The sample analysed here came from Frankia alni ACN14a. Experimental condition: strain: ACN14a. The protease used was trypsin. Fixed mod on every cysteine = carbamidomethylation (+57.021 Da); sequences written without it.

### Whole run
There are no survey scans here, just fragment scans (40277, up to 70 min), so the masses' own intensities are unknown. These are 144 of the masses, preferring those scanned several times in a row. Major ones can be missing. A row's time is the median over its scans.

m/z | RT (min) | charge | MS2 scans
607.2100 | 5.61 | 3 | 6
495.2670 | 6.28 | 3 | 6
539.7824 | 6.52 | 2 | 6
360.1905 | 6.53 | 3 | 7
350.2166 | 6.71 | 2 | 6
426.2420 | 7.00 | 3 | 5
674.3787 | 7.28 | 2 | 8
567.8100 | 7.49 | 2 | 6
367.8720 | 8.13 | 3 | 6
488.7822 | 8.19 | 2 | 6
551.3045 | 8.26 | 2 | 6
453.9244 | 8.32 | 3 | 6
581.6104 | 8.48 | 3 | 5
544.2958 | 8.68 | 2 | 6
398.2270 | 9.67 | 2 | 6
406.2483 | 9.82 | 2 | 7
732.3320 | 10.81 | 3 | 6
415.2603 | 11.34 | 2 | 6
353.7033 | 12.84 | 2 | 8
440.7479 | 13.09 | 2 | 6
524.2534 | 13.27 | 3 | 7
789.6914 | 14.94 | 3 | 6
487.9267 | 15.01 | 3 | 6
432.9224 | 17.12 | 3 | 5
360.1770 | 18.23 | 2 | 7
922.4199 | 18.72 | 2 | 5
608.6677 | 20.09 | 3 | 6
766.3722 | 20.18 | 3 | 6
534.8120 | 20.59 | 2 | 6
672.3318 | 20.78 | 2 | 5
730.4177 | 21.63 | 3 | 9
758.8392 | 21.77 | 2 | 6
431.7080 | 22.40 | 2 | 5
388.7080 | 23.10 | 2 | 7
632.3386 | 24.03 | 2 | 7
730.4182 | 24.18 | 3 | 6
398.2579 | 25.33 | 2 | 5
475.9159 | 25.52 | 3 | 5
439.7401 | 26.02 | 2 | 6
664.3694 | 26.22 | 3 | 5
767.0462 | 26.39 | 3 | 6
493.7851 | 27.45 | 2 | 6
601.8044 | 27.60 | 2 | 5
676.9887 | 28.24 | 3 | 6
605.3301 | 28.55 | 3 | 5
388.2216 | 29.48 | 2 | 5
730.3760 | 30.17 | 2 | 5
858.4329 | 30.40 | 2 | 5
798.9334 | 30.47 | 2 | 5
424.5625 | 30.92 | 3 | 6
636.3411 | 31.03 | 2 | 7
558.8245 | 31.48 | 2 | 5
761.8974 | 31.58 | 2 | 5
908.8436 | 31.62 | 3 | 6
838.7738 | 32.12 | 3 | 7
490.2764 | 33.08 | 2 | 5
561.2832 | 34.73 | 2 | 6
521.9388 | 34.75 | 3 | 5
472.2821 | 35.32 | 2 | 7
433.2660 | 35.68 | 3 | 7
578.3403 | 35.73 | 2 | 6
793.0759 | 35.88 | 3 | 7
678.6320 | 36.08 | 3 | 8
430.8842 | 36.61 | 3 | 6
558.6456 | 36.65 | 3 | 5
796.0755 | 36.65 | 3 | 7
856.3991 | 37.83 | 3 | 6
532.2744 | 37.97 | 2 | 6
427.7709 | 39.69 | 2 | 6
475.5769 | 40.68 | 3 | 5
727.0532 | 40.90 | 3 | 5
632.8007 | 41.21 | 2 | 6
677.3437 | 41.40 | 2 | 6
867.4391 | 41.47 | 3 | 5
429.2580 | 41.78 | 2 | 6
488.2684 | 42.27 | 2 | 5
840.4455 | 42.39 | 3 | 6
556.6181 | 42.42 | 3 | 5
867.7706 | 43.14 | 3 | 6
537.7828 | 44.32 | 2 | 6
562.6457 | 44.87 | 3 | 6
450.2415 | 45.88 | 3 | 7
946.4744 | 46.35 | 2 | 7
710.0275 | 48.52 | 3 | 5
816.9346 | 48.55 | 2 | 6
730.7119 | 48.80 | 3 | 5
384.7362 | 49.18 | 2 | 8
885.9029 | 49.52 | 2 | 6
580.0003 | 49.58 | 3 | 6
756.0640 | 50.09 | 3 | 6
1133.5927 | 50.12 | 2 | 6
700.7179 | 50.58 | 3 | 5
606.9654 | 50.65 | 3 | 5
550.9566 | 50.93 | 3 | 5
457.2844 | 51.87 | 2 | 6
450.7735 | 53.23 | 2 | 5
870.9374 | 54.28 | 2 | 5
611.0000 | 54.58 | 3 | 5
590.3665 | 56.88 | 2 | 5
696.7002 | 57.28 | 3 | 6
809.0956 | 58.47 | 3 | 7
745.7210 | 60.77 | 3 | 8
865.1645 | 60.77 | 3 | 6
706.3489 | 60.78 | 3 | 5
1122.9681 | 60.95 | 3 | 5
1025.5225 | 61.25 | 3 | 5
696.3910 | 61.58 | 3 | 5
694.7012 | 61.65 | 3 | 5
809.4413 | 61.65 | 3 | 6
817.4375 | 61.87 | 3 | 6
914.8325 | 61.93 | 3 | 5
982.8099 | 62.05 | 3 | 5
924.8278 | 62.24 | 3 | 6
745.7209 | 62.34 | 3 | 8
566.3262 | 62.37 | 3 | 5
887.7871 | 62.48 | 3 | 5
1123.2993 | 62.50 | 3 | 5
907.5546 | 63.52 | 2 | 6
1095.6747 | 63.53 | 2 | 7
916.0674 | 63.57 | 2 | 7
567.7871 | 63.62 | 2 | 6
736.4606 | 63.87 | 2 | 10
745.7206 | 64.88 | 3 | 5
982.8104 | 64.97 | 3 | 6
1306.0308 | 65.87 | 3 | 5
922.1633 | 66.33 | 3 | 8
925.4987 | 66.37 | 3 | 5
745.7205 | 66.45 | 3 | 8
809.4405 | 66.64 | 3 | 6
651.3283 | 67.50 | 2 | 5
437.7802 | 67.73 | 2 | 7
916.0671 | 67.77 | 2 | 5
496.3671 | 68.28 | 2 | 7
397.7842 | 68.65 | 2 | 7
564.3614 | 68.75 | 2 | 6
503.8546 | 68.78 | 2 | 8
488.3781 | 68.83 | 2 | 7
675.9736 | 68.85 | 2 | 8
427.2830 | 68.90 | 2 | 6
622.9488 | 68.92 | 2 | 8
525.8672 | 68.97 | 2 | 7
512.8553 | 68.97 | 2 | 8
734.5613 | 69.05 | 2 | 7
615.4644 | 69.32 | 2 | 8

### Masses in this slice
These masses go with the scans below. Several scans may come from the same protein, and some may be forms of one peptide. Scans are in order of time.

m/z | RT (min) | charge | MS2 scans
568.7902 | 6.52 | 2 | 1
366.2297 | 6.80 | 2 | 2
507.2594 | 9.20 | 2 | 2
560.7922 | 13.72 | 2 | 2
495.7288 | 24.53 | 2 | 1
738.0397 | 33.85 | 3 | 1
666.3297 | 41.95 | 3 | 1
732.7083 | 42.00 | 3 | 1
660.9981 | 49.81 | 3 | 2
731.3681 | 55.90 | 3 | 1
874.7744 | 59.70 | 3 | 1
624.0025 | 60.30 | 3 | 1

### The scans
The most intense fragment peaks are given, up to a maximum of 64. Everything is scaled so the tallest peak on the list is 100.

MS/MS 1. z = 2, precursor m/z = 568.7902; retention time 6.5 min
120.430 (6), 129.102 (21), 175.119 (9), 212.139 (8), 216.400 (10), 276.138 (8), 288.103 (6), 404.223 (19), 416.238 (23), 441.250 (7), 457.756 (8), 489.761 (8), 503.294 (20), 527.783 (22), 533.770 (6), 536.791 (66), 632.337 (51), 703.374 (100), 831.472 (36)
Peak labels: 175.12 is y1 +R, 404.22 is y4 +ASA, 503.29 is y5 +V, 632.34 is y6 +E, 703.37 is y7 +A, 831.47 is y8 +K, 416.24 is y8 2+, 489.76 is y9 2+ +M[+15.9949], 457.76 is y9-CH4SO 2+, 288.10 is b3-H2O, 441.25 is b5-CH4SO, 536.79 is parent-CH4SO 2+, 276.14 is M[+15.9949]K internal
Proposed sequence: ASM[+15.9949]KAEVASAR (prob. 99%)
Protein: Valine--tRNA ligase (valS, Q0RP11)

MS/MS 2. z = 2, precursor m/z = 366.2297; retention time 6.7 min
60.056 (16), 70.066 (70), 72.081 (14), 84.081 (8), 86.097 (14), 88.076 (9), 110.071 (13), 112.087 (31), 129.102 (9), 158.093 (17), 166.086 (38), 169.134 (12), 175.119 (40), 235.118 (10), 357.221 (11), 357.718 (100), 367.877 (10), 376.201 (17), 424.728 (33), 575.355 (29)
Peak labels: none
Proposed sequence: unidentified

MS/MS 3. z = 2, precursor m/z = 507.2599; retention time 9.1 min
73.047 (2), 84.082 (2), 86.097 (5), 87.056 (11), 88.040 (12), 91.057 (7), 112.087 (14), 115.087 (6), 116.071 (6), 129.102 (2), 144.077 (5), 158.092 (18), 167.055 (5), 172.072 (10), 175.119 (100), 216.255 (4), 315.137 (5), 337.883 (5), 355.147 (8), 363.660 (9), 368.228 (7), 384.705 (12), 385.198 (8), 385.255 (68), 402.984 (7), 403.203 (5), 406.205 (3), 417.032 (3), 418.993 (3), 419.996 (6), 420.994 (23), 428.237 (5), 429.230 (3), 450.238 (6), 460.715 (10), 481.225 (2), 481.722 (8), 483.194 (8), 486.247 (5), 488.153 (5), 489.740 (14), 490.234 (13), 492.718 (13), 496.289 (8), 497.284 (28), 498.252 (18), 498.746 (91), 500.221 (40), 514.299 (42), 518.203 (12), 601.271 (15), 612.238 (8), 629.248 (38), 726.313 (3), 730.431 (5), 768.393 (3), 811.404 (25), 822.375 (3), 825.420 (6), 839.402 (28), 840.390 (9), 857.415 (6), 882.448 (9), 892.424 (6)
Peak labels: 175.12 is y1 +R, 385.26 is y3 +PL, 514.30 is y4 +E, 450.24 is y8 2+, 172.07 is b2 +NG, 385.20 is b4 +GR, 500.22 is b5 +D, 315.14 is b6 2+ +E, 726.31 is b7 +P, 363.66 is b7 2+, 839.40 is b8 +L, 158.09 is y1-NH3, 368.23 is y3-NH3, 496.29 is y4-H2O, 768.39 is y6-NH3, 384.71 is y6-NH3 2+, 825.42 is y7-NH3, 882.45 is y8-NH3, 483.19 is b5-NH3, 612.24 is b6-NH3, 355.15 is b7-NH3 2+, 822.38 is b8-NH3, 87.06 is a1, 144.08 is a2, 811.40 is a8, 498.25 is parent-H2O 2+, 498.75 is parent-NH3 2+, 86.10 is immonium L/I, 88.04 is immonium D, 112.09 is immonium R-NH3
Proposed sequence: NGGRDEPLR (prob. 99%)
Protein: Valine--tRNA ligase (valS, Q0RP11)

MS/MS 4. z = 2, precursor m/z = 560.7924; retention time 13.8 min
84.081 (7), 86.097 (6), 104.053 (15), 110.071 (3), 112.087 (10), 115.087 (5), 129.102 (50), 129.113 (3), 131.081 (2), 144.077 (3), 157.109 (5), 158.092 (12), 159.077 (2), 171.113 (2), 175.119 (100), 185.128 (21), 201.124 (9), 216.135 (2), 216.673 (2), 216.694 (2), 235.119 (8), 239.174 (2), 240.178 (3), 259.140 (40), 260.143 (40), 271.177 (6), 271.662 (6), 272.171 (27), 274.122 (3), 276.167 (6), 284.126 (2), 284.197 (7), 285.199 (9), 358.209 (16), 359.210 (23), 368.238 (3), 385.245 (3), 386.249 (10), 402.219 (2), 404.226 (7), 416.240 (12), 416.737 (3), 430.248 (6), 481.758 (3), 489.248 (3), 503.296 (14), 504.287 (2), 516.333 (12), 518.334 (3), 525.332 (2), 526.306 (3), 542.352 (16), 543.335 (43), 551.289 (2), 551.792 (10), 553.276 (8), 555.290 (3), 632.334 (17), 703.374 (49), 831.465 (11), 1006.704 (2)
Relative to scan 1, this peptide measures about 16.00 Da lighter. Shared peaks include scan 1's y1, y4, y5, y6, y7, y8 and y8 2+. Shifted by that mass, divided by the ion's charge: that scan's y9 2+ to 481.76.
Peak labels: 175.12 is y1 +R, 404.23 is y4 +ASA, 503.30 is y5 +V, 632.33 is y6 +E, 703.37 is y7 +A, 831.47 is y8 +K, 416.24 is y8 2+, 481.76 is y9 2+ +M, 159.08 is b2 +AS, 489.25 is b5 +MKA, 157.11 is y1-H2O, 158.09 is y1-NH3, 131.08 is a2, 551.79 is parent-H2O 2+, 84.08 is immonium K-NH3, 104.05 is immonium M, 112.09 is immonium R-NH3, 129.11 is immonium R
Proposed sequence: ASMKAEVASAR (prob. 99%)
Protein: Valine--tRNA ligase (valS, Q0RP11)

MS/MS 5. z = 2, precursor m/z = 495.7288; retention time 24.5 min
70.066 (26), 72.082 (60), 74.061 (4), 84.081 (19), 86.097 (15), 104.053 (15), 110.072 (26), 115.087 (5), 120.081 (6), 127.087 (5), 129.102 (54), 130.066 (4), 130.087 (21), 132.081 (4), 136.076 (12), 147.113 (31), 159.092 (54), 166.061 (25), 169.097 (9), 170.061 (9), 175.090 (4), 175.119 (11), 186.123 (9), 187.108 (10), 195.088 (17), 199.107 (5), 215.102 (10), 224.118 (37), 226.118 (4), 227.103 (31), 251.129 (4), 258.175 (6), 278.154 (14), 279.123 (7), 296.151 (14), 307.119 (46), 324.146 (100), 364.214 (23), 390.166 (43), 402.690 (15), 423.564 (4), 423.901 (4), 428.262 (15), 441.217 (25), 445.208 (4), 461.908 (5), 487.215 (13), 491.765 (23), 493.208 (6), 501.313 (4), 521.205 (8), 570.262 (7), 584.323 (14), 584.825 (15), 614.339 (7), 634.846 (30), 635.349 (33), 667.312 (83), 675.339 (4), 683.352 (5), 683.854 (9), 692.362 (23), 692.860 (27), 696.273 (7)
Peak labels: 147.11 is y1 +K, 278.15 is y2 +M, 441.22 is y3 +Y, 570.26 is y4 +E, 667.31 is y5 +P, 402.69 is y6 2+ +H, 324.15 is b2 +WH, 129.10 is y1-H2O, 130.09 is y1-NH3, 296.15 is a2, 487.22 is parent-NH3 2+, 390.17 is PEY internal, 521.21 is PEYM internal, 70.07 is immonium P, 84.08 is immonium K-NH3, 104.05 is immonium M, 110.07 is immonium H, 136.08 is immonium Y, 159.09 is immonium W
Proposed sequence: WHPEYMK (prob. 99%)
Protein: Valine--tRNA ligase (valS, Q0RP11)

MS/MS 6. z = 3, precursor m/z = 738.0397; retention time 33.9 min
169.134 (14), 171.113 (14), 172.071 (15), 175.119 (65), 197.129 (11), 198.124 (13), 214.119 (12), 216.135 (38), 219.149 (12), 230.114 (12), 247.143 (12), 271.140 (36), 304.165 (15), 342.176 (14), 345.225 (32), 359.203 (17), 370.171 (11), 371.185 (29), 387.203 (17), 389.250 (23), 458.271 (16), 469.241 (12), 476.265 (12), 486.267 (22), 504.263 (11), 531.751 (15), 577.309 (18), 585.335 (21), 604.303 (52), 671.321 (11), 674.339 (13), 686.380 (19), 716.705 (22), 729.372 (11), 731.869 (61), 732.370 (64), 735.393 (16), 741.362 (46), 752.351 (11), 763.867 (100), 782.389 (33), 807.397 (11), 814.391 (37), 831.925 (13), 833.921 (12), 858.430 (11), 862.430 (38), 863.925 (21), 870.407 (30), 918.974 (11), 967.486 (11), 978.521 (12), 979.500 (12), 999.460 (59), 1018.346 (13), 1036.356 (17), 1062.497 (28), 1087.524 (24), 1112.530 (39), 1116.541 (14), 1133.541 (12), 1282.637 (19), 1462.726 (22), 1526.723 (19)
Peak labels: 175.12 is y1 +R, 345.23 is y3 +AV, 604.30 is y6 +GSD, 741.36 is y7 +H, 371.19 is y7 2+, 870.41 is y8 +E, 1112.53 is y10 +LE, 1282.64 is y12 +GL, 1526.72 is y14 +PM[+15.9949], 763.87 is y14 2+, 814.39 is y15 2+ +T, 863.93 is y16 2+ +V, 216.14 is b2 +SK, 486.27 is b5 +GNV, 585.34 is b6 +V, 686.38 is b7 +T, 1462.73 is y14-CH4SO, 731.87 is y14-CH4SO 2+, 782.39 is y15-CH4SO 2+, 831.93 is y16-CH4SO 2+, 198.12 is b2-H2O, 370.17 is b4-NH3, 469.24 is b5-NH3, 458.27 is a5, 716.71 is parent-CH4SO 3+, 732.37 is parent-NH3 3+, 171.11 is GL internal, 172.07 is GN internal, 214.12 is NV internal, 271.14 is GNV internal
Proposed sequence: SKGNVVTPM[+15.9949]GLLEEHGSDAVR (prob. 99%)
Protein: Valine--tRNA ligase (valS, Q0RP11)

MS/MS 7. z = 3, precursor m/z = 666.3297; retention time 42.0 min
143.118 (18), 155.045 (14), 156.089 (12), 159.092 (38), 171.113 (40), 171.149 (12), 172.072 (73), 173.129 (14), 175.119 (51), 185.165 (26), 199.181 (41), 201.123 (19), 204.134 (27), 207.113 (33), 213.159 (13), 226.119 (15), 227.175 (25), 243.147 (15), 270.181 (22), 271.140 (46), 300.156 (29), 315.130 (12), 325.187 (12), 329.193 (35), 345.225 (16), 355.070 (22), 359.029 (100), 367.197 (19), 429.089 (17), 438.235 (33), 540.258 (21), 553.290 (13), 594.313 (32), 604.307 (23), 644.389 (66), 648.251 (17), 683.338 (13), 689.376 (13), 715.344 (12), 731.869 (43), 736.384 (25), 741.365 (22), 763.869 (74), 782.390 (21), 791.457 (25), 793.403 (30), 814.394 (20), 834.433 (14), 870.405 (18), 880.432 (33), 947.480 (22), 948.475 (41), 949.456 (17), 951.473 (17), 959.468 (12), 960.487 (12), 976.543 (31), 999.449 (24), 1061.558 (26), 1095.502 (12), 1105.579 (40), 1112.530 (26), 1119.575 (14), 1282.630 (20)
Compared with scan 6, the neutral mass is about 215.13 Da lighter. Shared peaks include that scan's y3, y6, y7, y8, y10, y12, y14 2+ and y15 2+. Moved by the same mass: that scan's b5 to 271.14 (b3 here).
Peak labels: 175.12 is y1 +R, 345.23 is y3 +AV, 604.31 is y6 +GSD, 741.37 is y7 +H, 870.41 is y8 +E, 999.45 is y9 +E, 1112.53 is y10 +L, 1282.63 is y12 +GL, 763.87 is y14 2+ +PM[+15.9949], 814.39 is y15 2+ +T, 172.07 is b2 +GN, 271.14 is b3 +V, 715.34 is b7, 1095.50 is y10-NH3, 731.87 is y14-CH4SO 2+, 782.39 is y15-CH4SO 2+, 155.05 is b2-NH3, 243.15 is a3
Proposed sequence: GNVVTPM[+15.9949]GLLEEHGSDAVR (prob. 99%)
Protein: Valine--tRNA ligase (valS, Q0RP11)

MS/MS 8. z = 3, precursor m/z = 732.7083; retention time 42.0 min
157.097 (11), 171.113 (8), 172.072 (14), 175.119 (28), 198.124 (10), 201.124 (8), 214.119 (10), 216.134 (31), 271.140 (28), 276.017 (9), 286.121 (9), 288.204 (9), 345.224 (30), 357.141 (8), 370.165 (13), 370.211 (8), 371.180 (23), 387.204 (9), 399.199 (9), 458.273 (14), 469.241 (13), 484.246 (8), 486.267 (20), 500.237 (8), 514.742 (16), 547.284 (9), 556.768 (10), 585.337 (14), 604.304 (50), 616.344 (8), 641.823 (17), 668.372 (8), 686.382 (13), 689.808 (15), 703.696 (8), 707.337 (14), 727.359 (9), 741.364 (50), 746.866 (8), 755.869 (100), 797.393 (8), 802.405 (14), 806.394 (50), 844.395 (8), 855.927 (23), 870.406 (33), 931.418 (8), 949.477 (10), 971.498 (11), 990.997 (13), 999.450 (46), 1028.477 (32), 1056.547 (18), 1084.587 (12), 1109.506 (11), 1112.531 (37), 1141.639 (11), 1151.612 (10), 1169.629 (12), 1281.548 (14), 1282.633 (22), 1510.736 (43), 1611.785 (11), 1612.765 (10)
Compared with scan 6, this peptide measures about 15.99 Da lighter. The peaks in common include that scan's b7, y1, y3, y6, y7, y8, y10 and y12. Moved by the same mass, divided by the ion's charge: that scan's y14 to 1510.74, y14 2+ to 755.87, y15 2+ to 806.39, y16 2+ to 855.93.
Peak labels: 175.12 is y1 +R, 345.22 is y3 +AV, 547.28 is y5 +SD, 604.30 is y6 +G, 741.36 is y7 +H, 870.41 is y8 +E, 999.45 is y9 +E, 1112.53 is y10 +L, 556.77 is y10 2+, 1282.63 is y12 +GL, 641.82 is y12 2+, 707.34 is y13 2+ +M, 1510.74 is y14 +P, 755.87 is y14 2+, 1611.79 is y15 +T, 806.39 is y15 2+, 855.93 is y16 2+ +V, 991.00 is y19 2+ +GNV, 703.70 is y20 3+ +K, 216.13 is b2 +SK, 486.27 is b5 +GNV, 585.34 is b6 +V, 686.38 is b7 +T, 971.50 is b10 +PMG, 1084.59 is b11 +L, 746.87 is y14-H2O 2+, 797.39 is y15-H2O 2+, 198.12 is b2-H2O, 469.24 is b5-NH3, 668.37 is b7-H2O, 458.27 is a5, 171.11 is GL internal, 172.07 is GN internal, 201.12 is VT internal, 214.12 is NV internal, 271.14 is GNV internal, 286.12 is PMG internal, 370.21 is GNVV internal
Proposed sequence: SKGNVVTPMGLLEEHGSDAVR (prob. 99%)
Protein: Valine--tRNA ligase (valS, Q0RP11)
Likely interfering peptide: SPGDCFDAAVEAAR (2+, m/z 733.32): 357.14 is b4, 616.34 is y6, 802.41 is y8, 949.48 is y9, 1109.51 is y10, 1281.55 is y12

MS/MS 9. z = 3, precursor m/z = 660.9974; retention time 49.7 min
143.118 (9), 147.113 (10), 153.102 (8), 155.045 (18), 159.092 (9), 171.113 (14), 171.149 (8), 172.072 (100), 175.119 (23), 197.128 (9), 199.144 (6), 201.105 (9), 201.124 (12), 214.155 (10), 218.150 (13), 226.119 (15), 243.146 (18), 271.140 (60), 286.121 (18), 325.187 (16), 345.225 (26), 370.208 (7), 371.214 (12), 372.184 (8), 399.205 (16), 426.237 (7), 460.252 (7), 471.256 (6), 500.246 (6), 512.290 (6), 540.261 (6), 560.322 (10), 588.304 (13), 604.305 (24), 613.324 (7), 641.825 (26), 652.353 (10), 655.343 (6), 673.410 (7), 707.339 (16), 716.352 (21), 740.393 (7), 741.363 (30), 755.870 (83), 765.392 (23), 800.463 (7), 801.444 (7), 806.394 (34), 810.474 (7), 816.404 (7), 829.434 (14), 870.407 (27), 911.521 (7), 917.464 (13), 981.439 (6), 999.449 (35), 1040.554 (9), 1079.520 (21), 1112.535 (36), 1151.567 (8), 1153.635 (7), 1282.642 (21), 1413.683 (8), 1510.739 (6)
Compared with scan 7, the neutral mass is about 16.00 Da lighter. Shared peaks include scan 7's y1, y3, y6, y7, y8, y9, y10 and y12. Shifted by that mass, divided by the ion's charge: scan 7's y14 2+ to 755.87, y15 2+ to 806.39.
Peak labels: 175.12 is y1 +R, 345.23 is y3 +AV, 460.25 is y4 +D, 604.31 is y6 +GS, 741.36 is y7 +H, 870.41 is y8 +E, 999.45 is y9 +E, 1112.54 is y10 +L, 1282.64 is y12 +GL, 641.83 is y12 2+, 1413.68 is y13 +M, 707.34 is y13 2+, 1510.74 is y14 +P, 755.87 is y14 2+, 806.39 is y15 2+ +T, 172.07 is b2 +GN, 271.14 is b3 +V, 370.21 is b4 +V, 471.26 is b5 +T, 981.44 is y9-H2O, 155.05 is b2-NH3, 243.15 is a3, 143.12 is GL-CO internal, 171.11 is GL internal, 171.15 is VV-CO internal, 199.14 is VV internal, 201.12 is VT internal, 286.12 is PMG internal, 399.21 is PMGL internal, 512.29 is PMGLL internal
Proposed sequence: GNVVTPMGLLEEHGSDAVR (prob. 99%)
Protein: Valine--tRNA ligase (valS, Q0RP11)
Likely interfering peptide: RM[+15.9949]NIGQILETHLGWVAK (3+, m/z 661.36): 147.11 is y1, 218.15 is y2, 560.32 is y5, 716.35 is b6, 829.43 is b7, 1040.55 is y9, 1153.64 is y10

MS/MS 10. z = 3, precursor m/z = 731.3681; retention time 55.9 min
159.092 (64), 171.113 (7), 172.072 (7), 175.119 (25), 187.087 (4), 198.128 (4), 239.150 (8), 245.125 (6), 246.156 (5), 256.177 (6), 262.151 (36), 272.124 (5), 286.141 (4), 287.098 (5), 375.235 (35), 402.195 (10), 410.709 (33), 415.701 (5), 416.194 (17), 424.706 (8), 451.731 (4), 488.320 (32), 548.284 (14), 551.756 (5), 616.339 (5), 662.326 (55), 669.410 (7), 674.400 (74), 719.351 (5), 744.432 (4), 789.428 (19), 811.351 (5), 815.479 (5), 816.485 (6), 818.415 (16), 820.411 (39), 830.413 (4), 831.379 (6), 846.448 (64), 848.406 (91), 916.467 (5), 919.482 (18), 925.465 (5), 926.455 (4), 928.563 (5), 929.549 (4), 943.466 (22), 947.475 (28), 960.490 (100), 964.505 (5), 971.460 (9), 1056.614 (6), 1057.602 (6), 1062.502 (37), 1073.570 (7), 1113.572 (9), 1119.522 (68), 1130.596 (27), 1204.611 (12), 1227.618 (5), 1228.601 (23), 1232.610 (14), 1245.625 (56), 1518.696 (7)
Peak labels: 175.12 is y1 +R, 262.15 is y2 +S, 375.24 is y3 +I, 488.32 is y4 +L, 674.40 is y5 +W, 789.43 is y6 +D, 846.45 is y7 +G, 960.49 is y8 +N, 1073.57 is y9 +L, 1130.60 is y10 +G, 1245.63 is y11 +D, 256.18 is b2 +VR, 548.28 is b4 +YE, 662.33 is b5 +N, 848.41 is b6 +W, 424.71 is b6 2+, 947.48 is b7 +V, 1062.50 is b8 +D, 1119.52 is b9 +G, 1232.61 is b10 +L, 1518.70 is b13 +NGD, 245.13 is y2-NH3, 943.47 is y8-NH3, 1113.57 is y10-NH3, 1227.62 is y11-H2O, 1228.60 is y11-NH3, 239.15 is b2-NH3, 831.38 is b6-NH3, 415.70 is b6-H2O 2+, 416.19 is b6-NH3 2+, 551.76 is b9-NH3 2+, 820.41 is a6, 919.48 is a7, 1204.61 is a10, 171.11 is GL internal, 172.07 is NG internal, 272.12 is VDG internal, 286.14 is DGL internal, 287.10 is NGD internal, 159.09 is immonium W
Proposed sequence: VRYENWVDGLNGDWLISR (prob. 99%)
Protein: Valine--tRNA ligase (valS, Q0RP11)

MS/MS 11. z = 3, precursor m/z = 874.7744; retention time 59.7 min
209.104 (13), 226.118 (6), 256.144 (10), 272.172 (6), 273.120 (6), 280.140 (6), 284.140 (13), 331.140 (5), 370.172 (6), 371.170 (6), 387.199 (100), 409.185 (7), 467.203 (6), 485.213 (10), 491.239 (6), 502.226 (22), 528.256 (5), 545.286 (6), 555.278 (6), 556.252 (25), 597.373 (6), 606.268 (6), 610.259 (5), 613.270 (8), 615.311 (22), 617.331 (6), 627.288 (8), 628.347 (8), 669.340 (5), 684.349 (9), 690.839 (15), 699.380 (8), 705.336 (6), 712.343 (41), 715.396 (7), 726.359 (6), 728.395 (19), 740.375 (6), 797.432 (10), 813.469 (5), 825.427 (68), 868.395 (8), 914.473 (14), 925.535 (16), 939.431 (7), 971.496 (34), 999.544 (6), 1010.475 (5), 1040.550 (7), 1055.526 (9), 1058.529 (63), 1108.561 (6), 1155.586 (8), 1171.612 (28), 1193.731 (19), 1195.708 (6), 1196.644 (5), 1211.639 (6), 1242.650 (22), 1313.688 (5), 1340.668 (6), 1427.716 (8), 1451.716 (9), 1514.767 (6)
Peak labels: 387.20 is y3 +PDR, 502.23 is y4 +D, 615.31 is y5 +L, 728.40 is y6 +I, 914.47 is y7 +W, 971.50 is y8 +G, 1058.53 is y9 +S, 1171.61 is y10 +I, 1242.65 is y11 +A, 1313.69 is y12 +A, 1514.77 is y14 +SN, 209.10 is b2 +AH, 280.14 is b3 +A, 409.19 is b4 +E, 556.25 is b5 +F, 613.27 is b6 +G, 712.34 is b7 +V, 825.43 is b8 +L, 1108.56 is b10 +PW, 690.84 is b13 2+ +SNA, 1451.72 is b14 +A, 726.36 is b14 2+, 273.12 is y2-NH3, 370.17 is y3-NH3, 528.26 is a5, 684.35 is a7, 797.43 is a8, 256.14 is PW-CO internal, 284.14 is PW internal, 331.14 is SGW internal, 371.17 is PWS internal, 485.21 is HAEF internal, 627.29 is PWSNAA internal
Proposed sequence: AHAEFGVLPWSNAAISGWILDPDR (prob. 99%)
Protein: Valine--tRNA ligase (valS, Q0RP11)

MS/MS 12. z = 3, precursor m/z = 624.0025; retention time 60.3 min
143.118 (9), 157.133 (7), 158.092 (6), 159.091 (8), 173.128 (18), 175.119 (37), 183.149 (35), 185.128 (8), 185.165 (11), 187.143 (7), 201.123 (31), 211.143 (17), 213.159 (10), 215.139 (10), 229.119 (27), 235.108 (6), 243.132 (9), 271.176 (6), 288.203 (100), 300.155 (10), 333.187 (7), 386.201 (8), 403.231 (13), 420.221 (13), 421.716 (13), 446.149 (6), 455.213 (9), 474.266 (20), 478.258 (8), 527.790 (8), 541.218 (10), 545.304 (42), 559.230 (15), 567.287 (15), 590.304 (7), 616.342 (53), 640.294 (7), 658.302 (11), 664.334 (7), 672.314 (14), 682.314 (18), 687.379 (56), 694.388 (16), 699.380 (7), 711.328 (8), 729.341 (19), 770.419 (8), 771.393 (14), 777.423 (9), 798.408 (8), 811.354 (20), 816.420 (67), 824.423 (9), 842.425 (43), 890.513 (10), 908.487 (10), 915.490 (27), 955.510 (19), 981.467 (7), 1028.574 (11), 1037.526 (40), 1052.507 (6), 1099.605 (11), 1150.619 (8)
Peak labels: 175.12 is y1 +R, 288.20 is y2 +L, 403.23 is y3 +D, 474.27 is y4 +A, 545.30 is y5 +A, 616.34 is y6 +A, 687.38 is y7 +A, 816.42 is y8 +E, 915.49 is y9 +V, 1028.57 is y10 +L, 1099.61 is y11 +A, 201.12 is b2 +IS, 559.23 is b6, 672.31 is b7 +L, 771.39 is b8 +V, 842.43 is b9 +A, 955.51 is b10 +L, 158.09 is y1-NH3, 271.18 is y2-NH3, 386.20 is y3-NH3, 798.41 is y8-H2O, 824.42 is b9-H2O, 173.13 is a2, 157.13 is AL-CO internal, 185.13 is AL internal, 185.17 is LV-CO internal, 213.16 is LV internal, 300.16 is ADL internal
Proposed sequence: ISGDADLVALVEAAAADLR (prob. 99%)
Protein: Valine--tRNA ligase (valS, Q0RP11)
Likely interfering peptide: EVLSFIEAGLEDFSASR (3+, m/z 623.98): 229.12 is b2, 333.19 is y3, 420.22 is y4, 567.29 is y5, 682.31 is y6, 811.35 is y7, 981.47 is y9, 1052.51 is y10

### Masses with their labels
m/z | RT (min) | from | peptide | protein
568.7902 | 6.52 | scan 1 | ASM[+15.9949]KAEVASAR | valS
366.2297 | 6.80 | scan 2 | not assigned | -
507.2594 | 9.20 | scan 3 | NGGRDEPLR | valS
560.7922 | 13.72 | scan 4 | ASMKAEVASAR | valS
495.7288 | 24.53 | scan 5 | WHPEYMK | valS
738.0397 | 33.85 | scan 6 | SKGNVVTPM[+15.9949]GLLEEHGSDAVR | valS
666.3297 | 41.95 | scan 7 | GNVVTPM[+15.9949]GLLEEHGSDAVR | valS
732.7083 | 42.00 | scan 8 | SKGNVVTPMGLLEEHGSDAVR | valS
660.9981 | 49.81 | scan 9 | GNVVTPMGLLEEHGSDAVR | valS
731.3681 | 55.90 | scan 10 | VRYENWVDGLNGDWLISR | valS
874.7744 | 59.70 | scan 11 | AHAEFGVLPWSNAAISGWILDPDR | valS
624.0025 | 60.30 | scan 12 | ISGDADLVALVEAAAADLR | valS

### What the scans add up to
- Scans 1, 3, 4, 5, 6, 7, 8, 9, 10, 11 and 12: 8 peptides of Valine--tRNA ligase (valS, Q0RP11). These scans cover residues 413-421, 433-457, 570-593, 599-619 and 853-882 of its 906 residues.